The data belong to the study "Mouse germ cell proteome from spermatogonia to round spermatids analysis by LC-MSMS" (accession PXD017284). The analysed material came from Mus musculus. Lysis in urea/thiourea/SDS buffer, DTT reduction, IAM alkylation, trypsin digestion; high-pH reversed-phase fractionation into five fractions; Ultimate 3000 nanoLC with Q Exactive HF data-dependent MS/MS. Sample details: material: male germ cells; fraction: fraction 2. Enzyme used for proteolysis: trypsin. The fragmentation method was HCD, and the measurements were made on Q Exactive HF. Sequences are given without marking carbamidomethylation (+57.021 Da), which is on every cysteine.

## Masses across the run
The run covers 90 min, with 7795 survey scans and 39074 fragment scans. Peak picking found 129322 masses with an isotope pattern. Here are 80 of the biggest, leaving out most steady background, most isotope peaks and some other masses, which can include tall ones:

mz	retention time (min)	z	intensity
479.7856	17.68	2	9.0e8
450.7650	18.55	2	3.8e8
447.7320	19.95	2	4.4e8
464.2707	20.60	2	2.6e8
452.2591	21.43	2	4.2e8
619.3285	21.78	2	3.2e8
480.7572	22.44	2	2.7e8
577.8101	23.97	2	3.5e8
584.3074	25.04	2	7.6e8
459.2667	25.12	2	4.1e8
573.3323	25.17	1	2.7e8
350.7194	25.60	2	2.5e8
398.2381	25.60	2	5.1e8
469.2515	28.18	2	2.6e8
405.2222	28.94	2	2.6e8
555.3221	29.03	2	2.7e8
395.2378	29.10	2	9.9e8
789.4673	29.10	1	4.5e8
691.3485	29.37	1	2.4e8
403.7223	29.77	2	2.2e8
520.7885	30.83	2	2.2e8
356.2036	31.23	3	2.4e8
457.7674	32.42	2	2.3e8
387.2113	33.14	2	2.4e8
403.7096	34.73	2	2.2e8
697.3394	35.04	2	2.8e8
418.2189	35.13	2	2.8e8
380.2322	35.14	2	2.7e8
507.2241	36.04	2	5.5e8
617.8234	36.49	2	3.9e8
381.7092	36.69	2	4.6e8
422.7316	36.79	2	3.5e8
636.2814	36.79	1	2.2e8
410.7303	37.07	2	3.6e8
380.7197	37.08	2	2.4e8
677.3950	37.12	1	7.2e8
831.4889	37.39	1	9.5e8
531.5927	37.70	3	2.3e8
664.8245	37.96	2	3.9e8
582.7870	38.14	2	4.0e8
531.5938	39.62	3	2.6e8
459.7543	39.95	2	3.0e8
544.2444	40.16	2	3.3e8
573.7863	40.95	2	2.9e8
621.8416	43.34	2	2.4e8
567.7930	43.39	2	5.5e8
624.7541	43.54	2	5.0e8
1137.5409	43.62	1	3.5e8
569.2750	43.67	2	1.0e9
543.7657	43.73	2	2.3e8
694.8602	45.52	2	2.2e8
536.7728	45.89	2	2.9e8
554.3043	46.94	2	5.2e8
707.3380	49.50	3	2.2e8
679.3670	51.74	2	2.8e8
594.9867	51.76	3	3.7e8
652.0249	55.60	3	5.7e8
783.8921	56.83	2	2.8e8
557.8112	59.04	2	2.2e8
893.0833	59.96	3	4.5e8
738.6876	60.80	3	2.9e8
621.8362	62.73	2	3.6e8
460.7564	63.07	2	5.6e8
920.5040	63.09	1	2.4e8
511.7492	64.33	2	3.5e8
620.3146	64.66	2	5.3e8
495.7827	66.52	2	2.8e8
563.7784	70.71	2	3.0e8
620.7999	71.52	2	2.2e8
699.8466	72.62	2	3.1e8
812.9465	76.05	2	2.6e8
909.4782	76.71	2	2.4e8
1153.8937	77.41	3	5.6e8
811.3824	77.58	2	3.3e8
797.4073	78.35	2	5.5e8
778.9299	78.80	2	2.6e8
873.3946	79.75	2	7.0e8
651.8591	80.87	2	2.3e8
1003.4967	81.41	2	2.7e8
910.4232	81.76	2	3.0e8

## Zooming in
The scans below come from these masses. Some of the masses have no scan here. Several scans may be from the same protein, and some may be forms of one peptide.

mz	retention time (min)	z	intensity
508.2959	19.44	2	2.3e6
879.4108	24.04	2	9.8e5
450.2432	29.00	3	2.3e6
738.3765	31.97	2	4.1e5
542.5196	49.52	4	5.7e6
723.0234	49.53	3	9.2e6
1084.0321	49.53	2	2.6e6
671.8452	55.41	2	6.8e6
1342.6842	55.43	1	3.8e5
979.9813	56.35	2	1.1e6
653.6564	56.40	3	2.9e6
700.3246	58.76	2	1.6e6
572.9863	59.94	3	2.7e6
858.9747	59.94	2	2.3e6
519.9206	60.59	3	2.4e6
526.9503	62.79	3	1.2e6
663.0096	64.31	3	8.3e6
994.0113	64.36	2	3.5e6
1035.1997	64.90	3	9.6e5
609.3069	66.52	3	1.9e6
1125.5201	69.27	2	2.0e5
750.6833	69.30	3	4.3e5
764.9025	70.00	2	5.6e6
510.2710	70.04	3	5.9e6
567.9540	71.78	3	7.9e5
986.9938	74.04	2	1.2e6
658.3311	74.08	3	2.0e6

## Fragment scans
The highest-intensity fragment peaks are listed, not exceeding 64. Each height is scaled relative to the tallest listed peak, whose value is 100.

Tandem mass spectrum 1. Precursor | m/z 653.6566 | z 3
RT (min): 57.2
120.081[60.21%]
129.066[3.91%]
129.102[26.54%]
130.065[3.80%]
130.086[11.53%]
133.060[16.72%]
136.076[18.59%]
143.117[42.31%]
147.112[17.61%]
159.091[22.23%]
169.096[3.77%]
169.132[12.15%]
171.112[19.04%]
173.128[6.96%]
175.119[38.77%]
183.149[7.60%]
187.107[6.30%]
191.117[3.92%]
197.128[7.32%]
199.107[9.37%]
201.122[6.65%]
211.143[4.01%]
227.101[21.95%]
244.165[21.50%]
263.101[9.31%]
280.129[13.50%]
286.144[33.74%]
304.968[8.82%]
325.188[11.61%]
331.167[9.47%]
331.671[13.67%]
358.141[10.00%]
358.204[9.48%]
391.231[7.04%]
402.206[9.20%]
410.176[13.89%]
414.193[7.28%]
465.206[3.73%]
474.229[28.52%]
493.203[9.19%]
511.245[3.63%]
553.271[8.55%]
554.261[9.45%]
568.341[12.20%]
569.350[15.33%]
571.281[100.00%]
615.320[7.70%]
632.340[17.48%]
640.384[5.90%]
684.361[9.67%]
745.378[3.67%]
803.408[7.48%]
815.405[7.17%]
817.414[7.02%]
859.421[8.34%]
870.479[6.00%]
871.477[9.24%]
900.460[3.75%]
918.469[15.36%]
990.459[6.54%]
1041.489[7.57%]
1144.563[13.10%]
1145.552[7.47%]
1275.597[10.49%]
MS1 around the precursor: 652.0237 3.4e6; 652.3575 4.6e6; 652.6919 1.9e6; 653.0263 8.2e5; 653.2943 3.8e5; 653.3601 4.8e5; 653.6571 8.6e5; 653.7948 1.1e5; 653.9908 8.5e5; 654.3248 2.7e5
Best hit: GIDPPHSLTPEMIPPSDR (99%)
From: Epidermal growth factor receptor substrate 15 (Eps15, P42567)
Assignments: y1 at 175.119, y4 at 474.229, y5 at 571.281, y6 at 684.361, y7 at 815.405, y9 at 1041.489, b2 at 171.112, b3 at 286.144, b8 at 817.414, b9 at 918.469, b11 at 1144.563, b12 at 1275.597, y5-H2O at 553.271, y5-NH3 at 554.261, b9-H2O at 900.460, a2 at 143.117, PEM internal at 358.141

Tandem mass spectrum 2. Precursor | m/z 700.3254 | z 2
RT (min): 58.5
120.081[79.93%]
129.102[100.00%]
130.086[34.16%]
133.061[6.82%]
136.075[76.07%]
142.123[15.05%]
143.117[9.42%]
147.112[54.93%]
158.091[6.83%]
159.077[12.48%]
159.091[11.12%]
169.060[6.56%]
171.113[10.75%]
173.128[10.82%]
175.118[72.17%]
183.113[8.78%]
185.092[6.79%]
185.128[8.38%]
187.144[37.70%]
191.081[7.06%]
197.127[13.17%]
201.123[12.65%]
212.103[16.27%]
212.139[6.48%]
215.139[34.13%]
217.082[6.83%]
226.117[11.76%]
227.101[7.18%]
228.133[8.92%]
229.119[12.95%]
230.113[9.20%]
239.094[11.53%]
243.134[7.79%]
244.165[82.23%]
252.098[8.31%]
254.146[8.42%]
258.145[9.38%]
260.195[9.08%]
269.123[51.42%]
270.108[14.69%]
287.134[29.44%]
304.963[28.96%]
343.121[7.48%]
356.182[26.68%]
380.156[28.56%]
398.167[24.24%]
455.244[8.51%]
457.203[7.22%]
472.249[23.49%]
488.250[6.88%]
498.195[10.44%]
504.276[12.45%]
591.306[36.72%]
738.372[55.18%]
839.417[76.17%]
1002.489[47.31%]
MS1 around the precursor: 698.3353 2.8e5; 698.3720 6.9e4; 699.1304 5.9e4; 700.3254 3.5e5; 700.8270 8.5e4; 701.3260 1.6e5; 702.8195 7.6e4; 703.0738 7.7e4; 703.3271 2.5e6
Best hit: [Gln->pyro-Glu]-QGTQYTFSSIER (99%)
From: FACT complex subunit SSRP1 (Ssrp1, Q08943)
Assignments: y1 at 175.118, y4 at 504.276, y5 at 591.306, y6 at 738.372, y7 at 839.417, y8 at 1002.489, b2 at 169.060, b3 at 270.108, b4 at 398.167, y1-NH3 at 158.091, y2-NH3 at 287.134, b3-H2O at 252.098, b4-H2O at 380.156, GT internal at 159.077, SI-CO internal at 173.128, SI-H2O internal at 183.113, SI internal at 201.123, TQ-H2O internal at 212.103, IE-CO internal at 215.139, TQ internal at 230.113, IE internal at 243.134, immonium F at 120.081, immonium Y at 136.075

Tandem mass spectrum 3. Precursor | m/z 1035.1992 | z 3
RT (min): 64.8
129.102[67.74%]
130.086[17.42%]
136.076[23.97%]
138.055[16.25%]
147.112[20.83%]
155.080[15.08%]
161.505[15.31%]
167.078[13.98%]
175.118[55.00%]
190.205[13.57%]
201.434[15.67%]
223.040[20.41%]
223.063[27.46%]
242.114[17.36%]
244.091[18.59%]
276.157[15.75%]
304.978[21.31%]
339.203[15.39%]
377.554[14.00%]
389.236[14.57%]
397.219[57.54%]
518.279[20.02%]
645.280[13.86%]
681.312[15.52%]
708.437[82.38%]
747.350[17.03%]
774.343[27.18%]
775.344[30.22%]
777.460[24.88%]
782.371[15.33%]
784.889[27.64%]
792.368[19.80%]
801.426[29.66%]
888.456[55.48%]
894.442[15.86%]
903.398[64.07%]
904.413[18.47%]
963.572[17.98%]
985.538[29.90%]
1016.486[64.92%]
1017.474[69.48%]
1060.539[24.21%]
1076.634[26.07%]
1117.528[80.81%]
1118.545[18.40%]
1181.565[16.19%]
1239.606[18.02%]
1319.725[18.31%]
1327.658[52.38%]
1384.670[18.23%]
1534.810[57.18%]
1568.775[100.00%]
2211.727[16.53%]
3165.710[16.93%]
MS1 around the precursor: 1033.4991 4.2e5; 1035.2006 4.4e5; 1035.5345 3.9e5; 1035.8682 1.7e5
Best hit: KPLQAGLPTGLNESQPSGPLGGDSPSVELEK selected as M+1 (90%)
From: Polyhomeotic-like protein 1 (Phc1, Q64028)
Assignments: y1 at 147.112, y2 at 276.157, y3 at 389.236, y4 at 518.279, y7 at 801.426, y8 at 888.456, y11 at 1117.528, y13 at 1327.658, y14 at 1384.670, y16 at 1568.775, y16(2+) at 784.889, b7 at 708.437, b10 at 963.572, b11 at 1076.634, b13 at 1319.725, b15 at 1534.810, y1-H2O at 129.102, y1-NH3 at 130.086, GP internal at 155.080, PSG internal at 242.114, NE internal at 244.091, PLQ internal at 339.203

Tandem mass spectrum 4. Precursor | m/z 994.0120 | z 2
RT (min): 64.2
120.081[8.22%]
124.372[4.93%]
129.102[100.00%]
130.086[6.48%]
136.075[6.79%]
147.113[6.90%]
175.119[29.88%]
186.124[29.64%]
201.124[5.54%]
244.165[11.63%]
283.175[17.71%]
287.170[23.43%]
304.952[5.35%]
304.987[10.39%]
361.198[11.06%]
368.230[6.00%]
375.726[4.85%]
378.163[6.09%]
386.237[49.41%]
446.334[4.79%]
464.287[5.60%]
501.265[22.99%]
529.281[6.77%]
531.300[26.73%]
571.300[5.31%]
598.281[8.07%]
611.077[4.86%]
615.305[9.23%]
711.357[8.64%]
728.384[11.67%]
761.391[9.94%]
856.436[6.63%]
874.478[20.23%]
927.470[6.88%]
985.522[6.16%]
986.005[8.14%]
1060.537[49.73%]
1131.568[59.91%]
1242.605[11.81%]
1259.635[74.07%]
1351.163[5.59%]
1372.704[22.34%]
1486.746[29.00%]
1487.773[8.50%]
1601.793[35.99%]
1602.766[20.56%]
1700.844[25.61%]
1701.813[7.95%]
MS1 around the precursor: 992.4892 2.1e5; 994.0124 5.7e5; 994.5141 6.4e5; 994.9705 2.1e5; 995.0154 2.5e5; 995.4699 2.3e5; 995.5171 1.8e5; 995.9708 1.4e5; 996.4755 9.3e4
Best hit: TGKVDNIQAGELTEGIWR (99%)
From: FACT complex subunit SSRP1 (Ssrp1, Q08943)
Assignments: y1 at 175.119, y2 at 361.198, y4 at 531.300, y6 at 761.391, y7 at 874.478, y9 at 1060.537, y10 at 1131.568, y11 at 1259.635, y12 at 1372.704, y13 at 1486.746, y14 at 1601.793, y15 at 1700.844, b3 at 287.170, b4 at 386.237, b5 at 501.265, b6 at 615.305, b7 at 728.384, b8 at 856.436, b9 at 927.470, y11-NH3 at 1242.605, b4-H2O at 368.230, b6-NH3 at 598.281, b7-NH3 at 711.357, p-NH3(2+) at 985.522, GK internal at 186.124

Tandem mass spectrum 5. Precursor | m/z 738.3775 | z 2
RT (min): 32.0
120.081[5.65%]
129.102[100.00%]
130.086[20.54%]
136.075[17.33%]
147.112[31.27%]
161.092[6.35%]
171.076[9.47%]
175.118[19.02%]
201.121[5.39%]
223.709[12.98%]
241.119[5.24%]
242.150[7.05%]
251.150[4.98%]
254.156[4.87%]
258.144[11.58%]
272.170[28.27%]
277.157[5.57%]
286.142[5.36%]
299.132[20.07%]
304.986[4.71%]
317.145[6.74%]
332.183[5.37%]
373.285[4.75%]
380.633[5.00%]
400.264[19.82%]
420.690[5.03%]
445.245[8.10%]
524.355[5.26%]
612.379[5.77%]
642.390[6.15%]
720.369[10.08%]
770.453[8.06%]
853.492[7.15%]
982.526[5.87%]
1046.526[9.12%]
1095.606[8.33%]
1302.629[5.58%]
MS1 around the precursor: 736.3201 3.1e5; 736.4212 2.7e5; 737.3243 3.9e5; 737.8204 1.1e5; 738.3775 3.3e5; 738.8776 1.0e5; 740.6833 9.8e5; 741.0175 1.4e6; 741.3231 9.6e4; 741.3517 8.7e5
Best hit: STQLEM[Oxidation]QLEKPR (99%)
From: CDK-activating kinase assembly factor MAT1 (Mnat1, P51949)
Assignments: y1 at 175.118, y2 at 272.170, y3 at 400.264, y5 at 642.390, y6 at 770.453, y8 at 1046.526, b3 at 317.145, y7-CH4SO at 853.492, y8-CH4SO at 982.526, y9-CH4SO at 1095.606, b2-H2O at 171.076, b3-H2O at 299.132, a2 at 161.092

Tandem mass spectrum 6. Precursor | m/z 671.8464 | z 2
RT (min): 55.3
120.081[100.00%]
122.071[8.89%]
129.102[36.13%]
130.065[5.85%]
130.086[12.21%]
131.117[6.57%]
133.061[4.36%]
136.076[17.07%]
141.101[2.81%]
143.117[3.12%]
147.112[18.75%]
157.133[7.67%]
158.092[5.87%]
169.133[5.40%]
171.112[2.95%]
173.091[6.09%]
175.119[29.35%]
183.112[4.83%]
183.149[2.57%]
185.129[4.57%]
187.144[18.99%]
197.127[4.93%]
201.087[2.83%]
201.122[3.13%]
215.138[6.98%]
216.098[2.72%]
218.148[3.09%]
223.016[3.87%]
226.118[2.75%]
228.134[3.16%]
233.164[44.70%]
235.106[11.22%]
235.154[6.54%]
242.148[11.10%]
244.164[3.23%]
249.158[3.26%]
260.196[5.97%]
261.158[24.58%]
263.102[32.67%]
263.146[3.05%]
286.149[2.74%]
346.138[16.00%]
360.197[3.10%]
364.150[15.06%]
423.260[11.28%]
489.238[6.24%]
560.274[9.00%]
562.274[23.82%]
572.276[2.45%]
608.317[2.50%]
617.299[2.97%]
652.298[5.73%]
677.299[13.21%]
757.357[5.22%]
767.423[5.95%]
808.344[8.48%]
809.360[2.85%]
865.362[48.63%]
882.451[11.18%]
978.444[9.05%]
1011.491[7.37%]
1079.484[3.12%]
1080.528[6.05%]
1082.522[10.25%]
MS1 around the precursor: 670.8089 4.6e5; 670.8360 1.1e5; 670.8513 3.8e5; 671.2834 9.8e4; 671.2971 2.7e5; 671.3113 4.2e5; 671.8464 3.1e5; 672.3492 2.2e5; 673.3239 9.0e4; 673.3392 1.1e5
Best hit: FLAEN[Deamidated]SASVYIK (99%)
From: Cullin-3 (Cul3, Q9JLV5)
Assignments: y1 at 147.112, y2 at 260.196, y3 at 423.260, y7 at 767.423, y8 at 882.451, y9 at 1011.491, y10 at 1082.522, b2 at 261.158, y1-H2O at 129.102, y1-NH3 at 130.086, a2 at 233.164, immonium F at 120.081, immonium Y at 136.076

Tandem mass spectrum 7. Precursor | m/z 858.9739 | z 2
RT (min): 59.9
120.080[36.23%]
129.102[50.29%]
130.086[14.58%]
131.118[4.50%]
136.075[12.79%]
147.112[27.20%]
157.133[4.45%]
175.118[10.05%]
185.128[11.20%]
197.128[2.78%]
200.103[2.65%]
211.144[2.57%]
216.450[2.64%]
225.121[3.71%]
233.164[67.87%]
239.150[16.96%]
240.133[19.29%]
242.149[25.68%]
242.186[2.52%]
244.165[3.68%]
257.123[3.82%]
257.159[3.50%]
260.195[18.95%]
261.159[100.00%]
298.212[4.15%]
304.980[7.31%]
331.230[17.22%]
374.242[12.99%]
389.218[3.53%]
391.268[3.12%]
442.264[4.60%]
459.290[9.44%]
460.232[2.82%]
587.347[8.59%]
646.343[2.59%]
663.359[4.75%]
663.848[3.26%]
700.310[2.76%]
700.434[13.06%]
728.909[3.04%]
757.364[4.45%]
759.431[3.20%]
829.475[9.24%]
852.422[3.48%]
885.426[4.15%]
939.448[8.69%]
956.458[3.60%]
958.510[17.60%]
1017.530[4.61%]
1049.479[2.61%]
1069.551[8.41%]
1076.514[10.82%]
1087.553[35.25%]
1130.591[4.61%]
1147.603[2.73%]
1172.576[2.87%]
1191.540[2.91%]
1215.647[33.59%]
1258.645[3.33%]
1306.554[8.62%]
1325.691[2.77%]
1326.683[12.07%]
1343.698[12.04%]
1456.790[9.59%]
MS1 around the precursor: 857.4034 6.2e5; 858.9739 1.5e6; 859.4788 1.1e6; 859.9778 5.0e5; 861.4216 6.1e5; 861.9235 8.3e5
Best hit: LFIQKEEELQQALK (99%)
From: CDK-activating kinase assembly factor MAT1 (Mnat1, P51949)
Assignments: y1 at 147.112, y2 at 260.195, y3 at 331.230, y4 at 459.290, y5 at 587.347, y6 at 700.434, y7 at 829.475, y8 at 958.510, y9 at 1087.553, y10 at 1215.647, y11 at 1343.698, y12 at 1456.790, y12(2+) at 728.909, b2 at 261.159, b3 at 374.242, b6 at 759.431, b8 at 1017.530, b9 at 1130.591, b10 at 1258.645, y1-H2O at 129.102, y1-NH3 at 130.086, y2-H2O at 242.186, y4-NH3 at 442.264, y9-H2O at 1069.551, y11-H2O at 1325.691, y11-NH3 at 1326.683, y11-H2O(2+) at 663.359, y11-NH3(2+) at 663.848, a2 at 233.164, AL-CO internal at 157.133, AL internal at 185.128, QA internal at 200.103, IQ internal at 242.149, QQ internal at 257.123, QK internal at 257.159, FIQ internal at 389.218, immonium F at 120.080

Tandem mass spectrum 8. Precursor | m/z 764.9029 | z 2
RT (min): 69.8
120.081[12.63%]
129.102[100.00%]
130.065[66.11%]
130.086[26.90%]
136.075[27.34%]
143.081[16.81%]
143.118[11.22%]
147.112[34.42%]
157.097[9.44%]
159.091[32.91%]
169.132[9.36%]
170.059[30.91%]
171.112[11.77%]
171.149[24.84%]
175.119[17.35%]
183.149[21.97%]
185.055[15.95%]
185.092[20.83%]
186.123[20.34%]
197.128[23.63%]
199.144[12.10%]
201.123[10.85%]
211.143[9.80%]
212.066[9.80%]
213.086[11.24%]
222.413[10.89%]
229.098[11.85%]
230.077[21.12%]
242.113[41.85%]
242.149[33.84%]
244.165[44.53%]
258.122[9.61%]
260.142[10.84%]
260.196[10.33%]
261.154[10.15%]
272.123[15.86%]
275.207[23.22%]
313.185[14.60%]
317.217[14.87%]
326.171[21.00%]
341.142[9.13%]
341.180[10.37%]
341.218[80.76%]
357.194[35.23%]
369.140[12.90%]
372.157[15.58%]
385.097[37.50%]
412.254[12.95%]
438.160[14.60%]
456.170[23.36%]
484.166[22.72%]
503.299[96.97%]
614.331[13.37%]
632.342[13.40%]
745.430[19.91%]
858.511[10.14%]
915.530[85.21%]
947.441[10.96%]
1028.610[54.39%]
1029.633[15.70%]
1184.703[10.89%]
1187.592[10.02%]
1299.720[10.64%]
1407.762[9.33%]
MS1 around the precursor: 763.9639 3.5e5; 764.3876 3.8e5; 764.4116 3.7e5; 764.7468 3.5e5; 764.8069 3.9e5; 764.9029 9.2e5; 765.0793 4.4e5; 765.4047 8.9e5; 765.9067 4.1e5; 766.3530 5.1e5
Best hit: DNN[Deamidated]GVIGLLEPMKK (98%)
From: Regulator of chromosome condensation (Rcc1, Q8VE37)
Assignments: y1 at 147.112, y2 at 275.207, y4 at 503.299, y5 at 632.342, y6 at 745.430, y7 at 858.511, y8 at 915.530, y9 at 1028.610, y11 at 1184.703, y12 at 1299.720, b2 at 230.077, y1-H2O at 129.102, y1-NH3 at 130.086, y5-H2O at 614.331, b2-H2O at 212.066, b4-NH3 at 385.097, b5-NH3 at 484.166, N[Deamidated]GV internal at 272.123, PMK internal at 357.194

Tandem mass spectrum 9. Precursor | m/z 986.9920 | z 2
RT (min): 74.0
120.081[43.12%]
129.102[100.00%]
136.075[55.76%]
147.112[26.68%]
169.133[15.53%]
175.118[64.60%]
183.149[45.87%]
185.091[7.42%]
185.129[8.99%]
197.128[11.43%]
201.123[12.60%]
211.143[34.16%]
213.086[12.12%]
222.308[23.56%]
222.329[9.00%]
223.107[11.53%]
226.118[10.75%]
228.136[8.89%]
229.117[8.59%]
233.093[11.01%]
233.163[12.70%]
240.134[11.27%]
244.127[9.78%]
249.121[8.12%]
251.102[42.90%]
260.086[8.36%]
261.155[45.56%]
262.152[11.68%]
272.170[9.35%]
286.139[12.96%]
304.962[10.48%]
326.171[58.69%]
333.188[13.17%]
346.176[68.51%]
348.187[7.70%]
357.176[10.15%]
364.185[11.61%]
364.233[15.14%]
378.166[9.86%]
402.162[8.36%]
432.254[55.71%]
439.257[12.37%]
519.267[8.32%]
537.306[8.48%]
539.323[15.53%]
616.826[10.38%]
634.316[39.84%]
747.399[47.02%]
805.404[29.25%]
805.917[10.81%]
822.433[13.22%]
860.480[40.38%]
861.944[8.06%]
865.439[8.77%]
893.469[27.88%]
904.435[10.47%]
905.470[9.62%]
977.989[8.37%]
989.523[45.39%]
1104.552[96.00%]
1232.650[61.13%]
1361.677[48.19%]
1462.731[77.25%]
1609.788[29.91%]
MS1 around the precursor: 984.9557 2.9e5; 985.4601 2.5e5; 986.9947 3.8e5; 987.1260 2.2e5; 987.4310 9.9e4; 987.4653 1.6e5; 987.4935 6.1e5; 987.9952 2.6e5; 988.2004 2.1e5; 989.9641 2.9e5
Best hit: YSIFTEKDEILSDVASR (99%)
From: Cysteine protease ATG4B (Atg4b, Q8BGE6)
Assignments: y1 at 175.118, y2 at 262.152, y3 at 333.188, y4 at 432.254, y6 at 634.316, y7 at 747.399, y8 at 860.480, y9 at 989.523, y10 at 1104.552, y11 at 1232.650, y11(2+) at 616.826, y12 at 1361.677, y13 at 1462.731, y14 at 1609.788, y14(2+) at 805.404, y15(2+) at 861.944, y16(2+) at 905.470, b2 at 251.102, b3 at 364.185, b2-H2O at 233.093, b3-H2O at 346.176, a2 at 223.107, p-H2O(2+) at 977.989, SI internal at 201.123, KD internal at 244.127, FT internal at 249.121, DVA internal at 286.139, FTE internal at 378.166, immonium F at 120.081, immonium Y at 136.075

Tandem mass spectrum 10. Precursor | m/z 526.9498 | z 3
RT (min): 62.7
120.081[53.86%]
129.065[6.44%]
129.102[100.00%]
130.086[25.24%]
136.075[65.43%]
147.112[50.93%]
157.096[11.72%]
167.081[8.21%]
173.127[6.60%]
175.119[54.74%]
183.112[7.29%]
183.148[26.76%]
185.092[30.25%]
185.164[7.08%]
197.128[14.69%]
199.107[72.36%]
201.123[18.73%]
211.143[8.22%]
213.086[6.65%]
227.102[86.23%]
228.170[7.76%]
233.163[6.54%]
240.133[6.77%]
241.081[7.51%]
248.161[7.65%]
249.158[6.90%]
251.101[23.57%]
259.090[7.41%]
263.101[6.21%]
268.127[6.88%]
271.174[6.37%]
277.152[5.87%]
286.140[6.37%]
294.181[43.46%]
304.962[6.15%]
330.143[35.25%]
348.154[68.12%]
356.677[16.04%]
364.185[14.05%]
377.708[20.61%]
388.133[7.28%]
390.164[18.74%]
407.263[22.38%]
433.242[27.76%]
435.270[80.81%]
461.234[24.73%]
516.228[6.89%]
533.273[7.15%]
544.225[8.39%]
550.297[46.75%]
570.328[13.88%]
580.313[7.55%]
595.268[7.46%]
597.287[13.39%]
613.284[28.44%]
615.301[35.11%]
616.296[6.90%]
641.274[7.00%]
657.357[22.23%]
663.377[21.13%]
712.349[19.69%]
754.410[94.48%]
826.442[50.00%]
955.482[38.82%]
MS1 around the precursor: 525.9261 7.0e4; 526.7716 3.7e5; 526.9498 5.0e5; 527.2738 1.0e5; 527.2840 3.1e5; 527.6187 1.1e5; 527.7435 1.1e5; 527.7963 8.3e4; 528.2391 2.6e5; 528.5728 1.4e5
Best hit: VKEEEPLPSYLFK (99%)
From: Scm-like with four MBT domains protein 1 (Sfmbt1, Q9JMD1)
Assignments: y1 at 147.112, y2 at 294.181, y3 at 407.263, y4 at 570.328, y5 at 657.357, y6 at 754.410, y6(2+) at 377.708, b2 at 228.170, b5 at 615.301, b6 at 712.349, b6(2+) at 356.677, y1-H2O at 129.102, y1-NH3 at 130.086, y2-NH3 at 277.152, b2-NH3 at 211.143, b5-H2O at 597.287, PSY-H2O internal at 330.143, PSY internal at 348.154, SYL internal at 364.185, EEE internal at 388.133, LPSY internal at 461.234, KEEE internal at 516.228, immonium F at 120.081, immonium Y at 136.075

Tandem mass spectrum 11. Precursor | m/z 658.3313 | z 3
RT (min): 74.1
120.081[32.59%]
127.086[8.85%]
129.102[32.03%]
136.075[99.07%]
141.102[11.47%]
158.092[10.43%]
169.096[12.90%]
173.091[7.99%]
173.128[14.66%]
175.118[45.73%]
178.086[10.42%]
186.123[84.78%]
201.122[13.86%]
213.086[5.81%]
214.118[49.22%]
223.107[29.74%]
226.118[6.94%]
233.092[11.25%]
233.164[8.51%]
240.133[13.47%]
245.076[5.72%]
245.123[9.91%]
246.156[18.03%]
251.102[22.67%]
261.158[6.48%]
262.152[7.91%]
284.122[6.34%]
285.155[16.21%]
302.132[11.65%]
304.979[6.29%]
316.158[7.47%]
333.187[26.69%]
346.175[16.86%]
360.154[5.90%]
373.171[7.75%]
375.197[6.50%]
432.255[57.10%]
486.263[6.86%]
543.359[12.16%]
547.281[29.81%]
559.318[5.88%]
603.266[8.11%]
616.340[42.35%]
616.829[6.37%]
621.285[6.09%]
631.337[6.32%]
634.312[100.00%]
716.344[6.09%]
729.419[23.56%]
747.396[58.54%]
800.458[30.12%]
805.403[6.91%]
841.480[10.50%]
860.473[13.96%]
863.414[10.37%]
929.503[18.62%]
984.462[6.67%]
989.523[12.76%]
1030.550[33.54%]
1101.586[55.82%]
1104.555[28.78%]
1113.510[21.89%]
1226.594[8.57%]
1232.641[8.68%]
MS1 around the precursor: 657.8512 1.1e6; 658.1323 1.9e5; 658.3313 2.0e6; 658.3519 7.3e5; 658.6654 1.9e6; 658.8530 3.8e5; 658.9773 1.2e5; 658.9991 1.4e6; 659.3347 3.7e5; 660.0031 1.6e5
The same neutral mass as scan 9, in a different charge state and at about the same time. Shared peaks include that scan's y6, y7, y8, y9, y10, y11, y11(2+) and y14(2+).
Best hit: YSIFTEKDEILSDVASR (99%)
From: Cysteine protease ATG4B (Atg4b, Q8BGE6)
Assignments: y1 at 175.118, y2 at 262.152, y3 at 333.187, y4 at 432.255, y5 at 547.281, y6 at 634.312, y7 at 747.396, y8 at 860.473, y9 at 989.523, y10 at 1104.555, y11 at 1232.641, y11(2+) at 616.829, y14(2+) at 805.403, b2 at 251.102, b8 at 984.462, b9 at 1113.510, b10 at 1226.594, y1-NH3 at 158.092, y2-NH3 at 245.123, y3-NH3 at 316.158, y9-H2O(2+) at 486.263, b2-H2O at 233.092, b3-H2O at 346.175, a2 at 223.107, SI-CO internal at 173.128, SI internal at 201.122, IF-CO internal at 233.164, DE internal at 245.076, IF internal at 261.158, SDV-H2O internal at 284.122, SDV internal at 302.132, EKD internal at 373.171, immonium F at 120.081, immonium Y at 136.075

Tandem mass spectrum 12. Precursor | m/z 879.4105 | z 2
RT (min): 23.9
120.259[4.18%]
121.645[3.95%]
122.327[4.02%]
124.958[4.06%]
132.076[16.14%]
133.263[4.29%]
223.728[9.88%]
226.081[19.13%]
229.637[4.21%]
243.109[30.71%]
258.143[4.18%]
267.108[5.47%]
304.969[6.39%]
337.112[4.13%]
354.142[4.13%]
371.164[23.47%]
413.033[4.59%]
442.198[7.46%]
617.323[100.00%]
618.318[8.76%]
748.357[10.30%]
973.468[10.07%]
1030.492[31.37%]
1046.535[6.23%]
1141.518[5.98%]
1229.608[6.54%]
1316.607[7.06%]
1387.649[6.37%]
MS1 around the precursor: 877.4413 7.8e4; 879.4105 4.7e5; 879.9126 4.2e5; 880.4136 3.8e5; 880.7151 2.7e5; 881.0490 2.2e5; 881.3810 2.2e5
Best hit: NQQASAQGPQMPGSTQK (99%)
From: Polyhomeotic-like protein 1 (Phc1, Q64028)
Assignments: y6 at 617.323, y7 at 748.357, y9 at 973.468, y10 at 1030.492, y12 at 1229.608, y13 at 1316.607, y14 at 1387.649, b2 at 243.109, b3 at 371.164, b4 at 442.198, b11 at 1141.518, y2-NH3 at 258.143, b2-NH3 at 226.081, b3-NH3 at 354.142

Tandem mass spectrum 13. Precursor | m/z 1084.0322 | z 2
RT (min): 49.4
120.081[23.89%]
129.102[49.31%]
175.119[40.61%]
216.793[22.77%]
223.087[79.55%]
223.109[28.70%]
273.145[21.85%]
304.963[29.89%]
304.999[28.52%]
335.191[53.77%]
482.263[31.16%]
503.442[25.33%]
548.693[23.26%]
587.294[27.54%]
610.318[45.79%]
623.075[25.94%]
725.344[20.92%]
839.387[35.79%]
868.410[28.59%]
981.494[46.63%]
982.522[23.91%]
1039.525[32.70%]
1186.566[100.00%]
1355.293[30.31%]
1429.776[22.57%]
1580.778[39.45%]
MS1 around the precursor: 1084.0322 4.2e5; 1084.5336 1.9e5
Best hit: SKEIESGHIFTVNDQFTSK (95%)
From: Cullin-3 (Cul3, Q9JLV5)
Assignments: y3 at 335.191, y4 at 482.263, y5 at 610.318, y6 at 725.344, y7 at 839.387, y9 at 1039.525, y10 at 1186.566, y14 at 1580.778, b5 at 587.294, b8 at 868.410, b9 at 981.494, y1-H2O at 129.102, immonium F at 120.081

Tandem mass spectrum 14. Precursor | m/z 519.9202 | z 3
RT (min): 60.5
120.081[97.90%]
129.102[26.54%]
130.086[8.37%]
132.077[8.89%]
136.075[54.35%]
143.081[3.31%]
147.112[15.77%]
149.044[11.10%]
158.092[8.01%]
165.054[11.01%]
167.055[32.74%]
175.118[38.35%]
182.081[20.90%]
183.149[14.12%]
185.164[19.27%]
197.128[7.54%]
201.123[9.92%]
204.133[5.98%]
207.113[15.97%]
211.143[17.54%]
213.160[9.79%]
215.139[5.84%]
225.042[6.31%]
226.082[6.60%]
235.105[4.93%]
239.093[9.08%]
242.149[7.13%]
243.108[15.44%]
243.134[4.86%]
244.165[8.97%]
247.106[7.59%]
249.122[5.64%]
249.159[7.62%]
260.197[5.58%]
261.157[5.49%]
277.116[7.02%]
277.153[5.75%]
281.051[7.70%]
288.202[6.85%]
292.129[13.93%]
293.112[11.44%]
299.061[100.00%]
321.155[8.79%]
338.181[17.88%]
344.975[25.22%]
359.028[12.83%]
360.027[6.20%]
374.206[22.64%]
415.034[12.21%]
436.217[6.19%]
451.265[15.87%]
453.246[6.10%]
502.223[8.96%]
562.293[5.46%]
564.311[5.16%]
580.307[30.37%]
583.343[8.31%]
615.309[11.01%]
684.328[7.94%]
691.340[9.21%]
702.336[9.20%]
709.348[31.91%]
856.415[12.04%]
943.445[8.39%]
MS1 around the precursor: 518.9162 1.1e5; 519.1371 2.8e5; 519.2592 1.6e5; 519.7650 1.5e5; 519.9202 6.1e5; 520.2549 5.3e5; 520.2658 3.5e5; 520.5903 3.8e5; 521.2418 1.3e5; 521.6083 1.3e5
Best hit: KN[Deamidated]NSGLSFEELYR (60%) or KNN[Deamidated]SGLSFEELYR (35%)
These differ only in where the modification sits.
From: Cullin-3 (Cul3, Q9JLV5)
Assignments for the first candidate: y1 at 175.118, y2 at 338.181, y3 at 451.265, y4 at 580.307, y5 at 709.348, y6 at 856.415, y7 at 943.445, b5 at 502.223, b6 at 615.309, b7 at 702.336, y1-NH3 at 158.092, y2-NH3 at 321.155, y4-H2O at 562.293, y5-H2O at 691.340, b7-H2O at 684.328, LS internal at 201.123, SF-CO internal at 207.113, EL-CO internal at 215.139, SF internal at 235.105, EL internal at 243.134, FE-CO internal at 249.122, LY-CO internal at 249.159, FE internal at 277.116, LY internal at 277.153, immonium F at 120.081, immonium Y at 136.075

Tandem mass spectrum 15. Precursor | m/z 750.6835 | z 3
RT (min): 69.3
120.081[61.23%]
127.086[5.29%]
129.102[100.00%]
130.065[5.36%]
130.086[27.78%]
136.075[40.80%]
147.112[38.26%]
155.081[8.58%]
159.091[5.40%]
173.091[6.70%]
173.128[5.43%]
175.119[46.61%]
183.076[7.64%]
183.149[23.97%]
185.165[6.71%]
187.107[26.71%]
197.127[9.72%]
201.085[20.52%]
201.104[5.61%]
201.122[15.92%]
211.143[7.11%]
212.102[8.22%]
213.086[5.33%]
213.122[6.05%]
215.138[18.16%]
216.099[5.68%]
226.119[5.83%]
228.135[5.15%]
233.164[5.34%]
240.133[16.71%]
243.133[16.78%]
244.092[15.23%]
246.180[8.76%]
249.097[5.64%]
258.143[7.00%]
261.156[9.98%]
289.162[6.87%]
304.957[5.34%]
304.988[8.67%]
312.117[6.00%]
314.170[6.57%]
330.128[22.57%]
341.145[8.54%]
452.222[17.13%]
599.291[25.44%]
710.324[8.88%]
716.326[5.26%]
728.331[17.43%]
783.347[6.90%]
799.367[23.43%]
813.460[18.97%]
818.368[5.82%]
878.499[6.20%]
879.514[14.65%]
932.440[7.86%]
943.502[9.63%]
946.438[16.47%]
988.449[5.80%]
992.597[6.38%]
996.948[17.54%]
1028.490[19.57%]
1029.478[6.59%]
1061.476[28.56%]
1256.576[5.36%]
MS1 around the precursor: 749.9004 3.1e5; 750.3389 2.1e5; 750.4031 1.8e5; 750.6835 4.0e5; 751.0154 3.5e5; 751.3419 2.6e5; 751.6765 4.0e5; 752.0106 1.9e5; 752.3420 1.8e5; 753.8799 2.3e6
Best hit: KEELNAISGPNEFAEFYNR and a sodium ion in place of a proton (+21.982 Da), position not fixed by the fragments (90%)
From: Splicing factor 3A subunit 3 (Sf3a3, Q9D554)
Assignments: y1 at 175.119, y2 at 289.162, y3 at 452.222, y4 at 599.291, y5 at 728.331, y6 at 799.367, y7 at 946.438, y13(2+) at 783.347, y16(2+) at 932.440, y17(2+) at 996.948, y18(2+) at 1061.476, b2 at 258.143, y5-H2O at 710.324, y17-NH3(2+) at 988.449, b2-H2O at 240.133, b18-H2O(2+) at 1029.478, immonium F at 120.081, immonium Y at 136.075

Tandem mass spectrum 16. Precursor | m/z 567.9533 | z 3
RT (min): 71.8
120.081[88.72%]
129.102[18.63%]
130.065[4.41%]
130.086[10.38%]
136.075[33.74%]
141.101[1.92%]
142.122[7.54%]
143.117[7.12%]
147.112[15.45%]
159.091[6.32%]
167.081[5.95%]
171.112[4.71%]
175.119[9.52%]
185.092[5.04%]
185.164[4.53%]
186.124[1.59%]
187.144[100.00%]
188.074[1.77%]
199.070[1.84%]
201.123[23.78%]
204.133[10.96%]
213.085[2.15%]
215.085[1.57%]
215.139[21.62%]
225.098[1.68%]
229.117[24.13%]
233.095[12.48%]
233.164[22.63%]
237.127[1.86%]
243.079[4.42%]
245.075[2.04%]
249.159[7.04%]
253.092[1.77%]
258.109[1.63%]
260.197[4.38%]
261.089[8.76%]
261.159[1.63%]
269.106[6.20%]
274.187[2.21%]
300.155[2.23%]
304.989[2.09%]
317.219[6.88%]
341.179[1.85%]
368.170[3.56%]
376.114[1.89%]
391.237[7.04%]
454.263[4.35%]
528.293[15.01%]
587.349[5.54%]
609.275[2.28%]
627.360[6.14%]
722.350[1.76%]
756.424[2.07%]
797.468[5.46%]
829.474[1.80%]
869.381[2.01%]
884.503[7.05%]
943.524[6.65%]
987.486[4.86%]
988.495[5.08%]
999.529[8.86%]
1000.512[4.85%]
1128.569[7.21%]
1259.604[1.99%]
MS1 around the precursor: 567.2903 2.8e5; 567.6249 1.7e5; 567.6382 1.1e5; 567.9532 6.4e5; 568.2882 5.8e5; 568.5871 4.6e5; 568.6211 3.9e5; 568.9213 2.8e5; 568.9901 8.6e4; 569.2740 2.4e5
Best hit: TIVEMEN[Deamidated]SGLVHMLK (99%)
From: Cullin-3 (Cul3, Q9JLV5)
Assignments: y1 at 147.112, y2 at 260.197, y3 at 391.237, y4 at 528.293, y5 at 627.360, y7 at 797.468, y8 at 884.503, y9 at 999.529, y10 at 1128.569, y11 at 1259.604, b2 at 215.139, y1-H2O at 129.102, y1-NH3 at 130.086, a2 at 187.144, MEN[Deamidated] internal at 376.114

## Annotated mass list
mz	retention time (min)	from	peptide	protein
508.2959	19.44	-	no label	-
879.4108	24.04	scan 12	NQQASAQGPQMPGSTQK	Phc1
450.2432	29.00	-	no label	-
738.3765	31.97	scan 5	STQLEM[Oxidation]QLEKPR	Mnat1
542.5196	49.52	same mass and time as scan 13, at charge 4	SKEIESGHIFTVNDQFTSK	Cul3
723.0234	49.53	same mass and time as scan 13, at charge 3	SKEIESGHIFTVNDQFTSK	Cul3
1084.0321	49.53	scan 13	SKEIESGHIFTVNDQFTSK	Cul3
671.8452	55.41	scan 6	FLAEN[Deamidated]SASVYIK	Cul3
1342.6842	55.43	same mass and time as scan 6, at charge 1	FLAEN[Deamidated]SASVYIK	Cul3
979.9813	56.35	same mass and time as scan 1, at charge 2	GIDPPHSLTPEMIPPSDR	Eps15
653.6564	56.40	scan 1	GIDPPHSLTPEMIPPSDR	Eps15
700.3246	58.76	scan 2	[Gln->pyro-Glu]-QGTQYTFSSIER	Ssrp1
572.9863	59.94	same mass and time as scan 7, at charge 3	LFIQKEEELQQALK	Mnat1
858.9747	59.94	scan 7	LFIQKEEELQQALK	Mnat1
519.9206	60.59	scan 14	KN[Deamidated]NSGLSFEELYR (site uncertain)	Cul3
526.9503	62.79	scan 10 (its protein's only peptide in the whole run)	VKEEEPLPSYLFK	Sfmbt1 (rests on one peptide)
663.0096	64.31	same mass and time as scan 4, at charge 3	TGKVDNIQAGELTEGIWR	Ssrp1
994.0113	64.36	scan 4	TGKVDNIQAGELTEGIWR	Ssrp1
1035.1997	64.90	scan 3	KPLQAGLPTGLNESQPSGPLGGDSPSVELEK selected as M+1	Phc1
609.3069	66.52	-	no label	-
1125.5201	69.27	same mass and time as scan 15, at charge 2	KEELNAISGPNEFAEFYNR plus a sodium ion in place of a proton (+21.982 Da), site not determined	Sf3a3
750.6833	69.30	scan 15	KEELNAISGPNEFAEFYNR and a sodium ion in place of a proton (+21.982 Da), position not fixed by the fragments	Sf3a3
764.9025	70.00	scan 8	DNN[Deamidated]GVIGLLEPMKK	Rcc1
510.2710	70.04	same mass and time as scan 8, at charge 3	DNN[Deamidated]GVIGLLEPMKK	Rcc1
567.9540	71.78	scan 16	TIVEMEN[Deamidated]SGLVHMLK	Cul3
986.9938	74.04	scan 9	YSIFTEKDEILSDVASR	Atg4b
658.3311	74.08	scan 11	YSIFTEKDEILSDVASR	Atg4b

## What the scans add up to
- Scans 2 and 4: 2 peptides of FACT complex subunit SSRP1 (Ssrp1, Q08943). These scans cover residues 37-54 and 397-408 of its 708 residues.
- Scans 3 and 12: 2 peptides of Polyhomeotic-like protein 1 (Phc1, Q64028). These scans cover residues 212-228 and 769-799 of its 1010 residues.
- Scans 5 and 7: 2 peptides of CDK-activating kinase assembly factor MAT1 (Mnat1, P51949). These scans cover residues 163-176 and 205-216 of its 309 residues.
- Scans 6, 13, 14 and 16: 4 peptides of Cullin-3 (Cul3, Q9JLV5). These scans cover residues 47-59, 224-235, 275-289 and 650-668 of its 768 residues.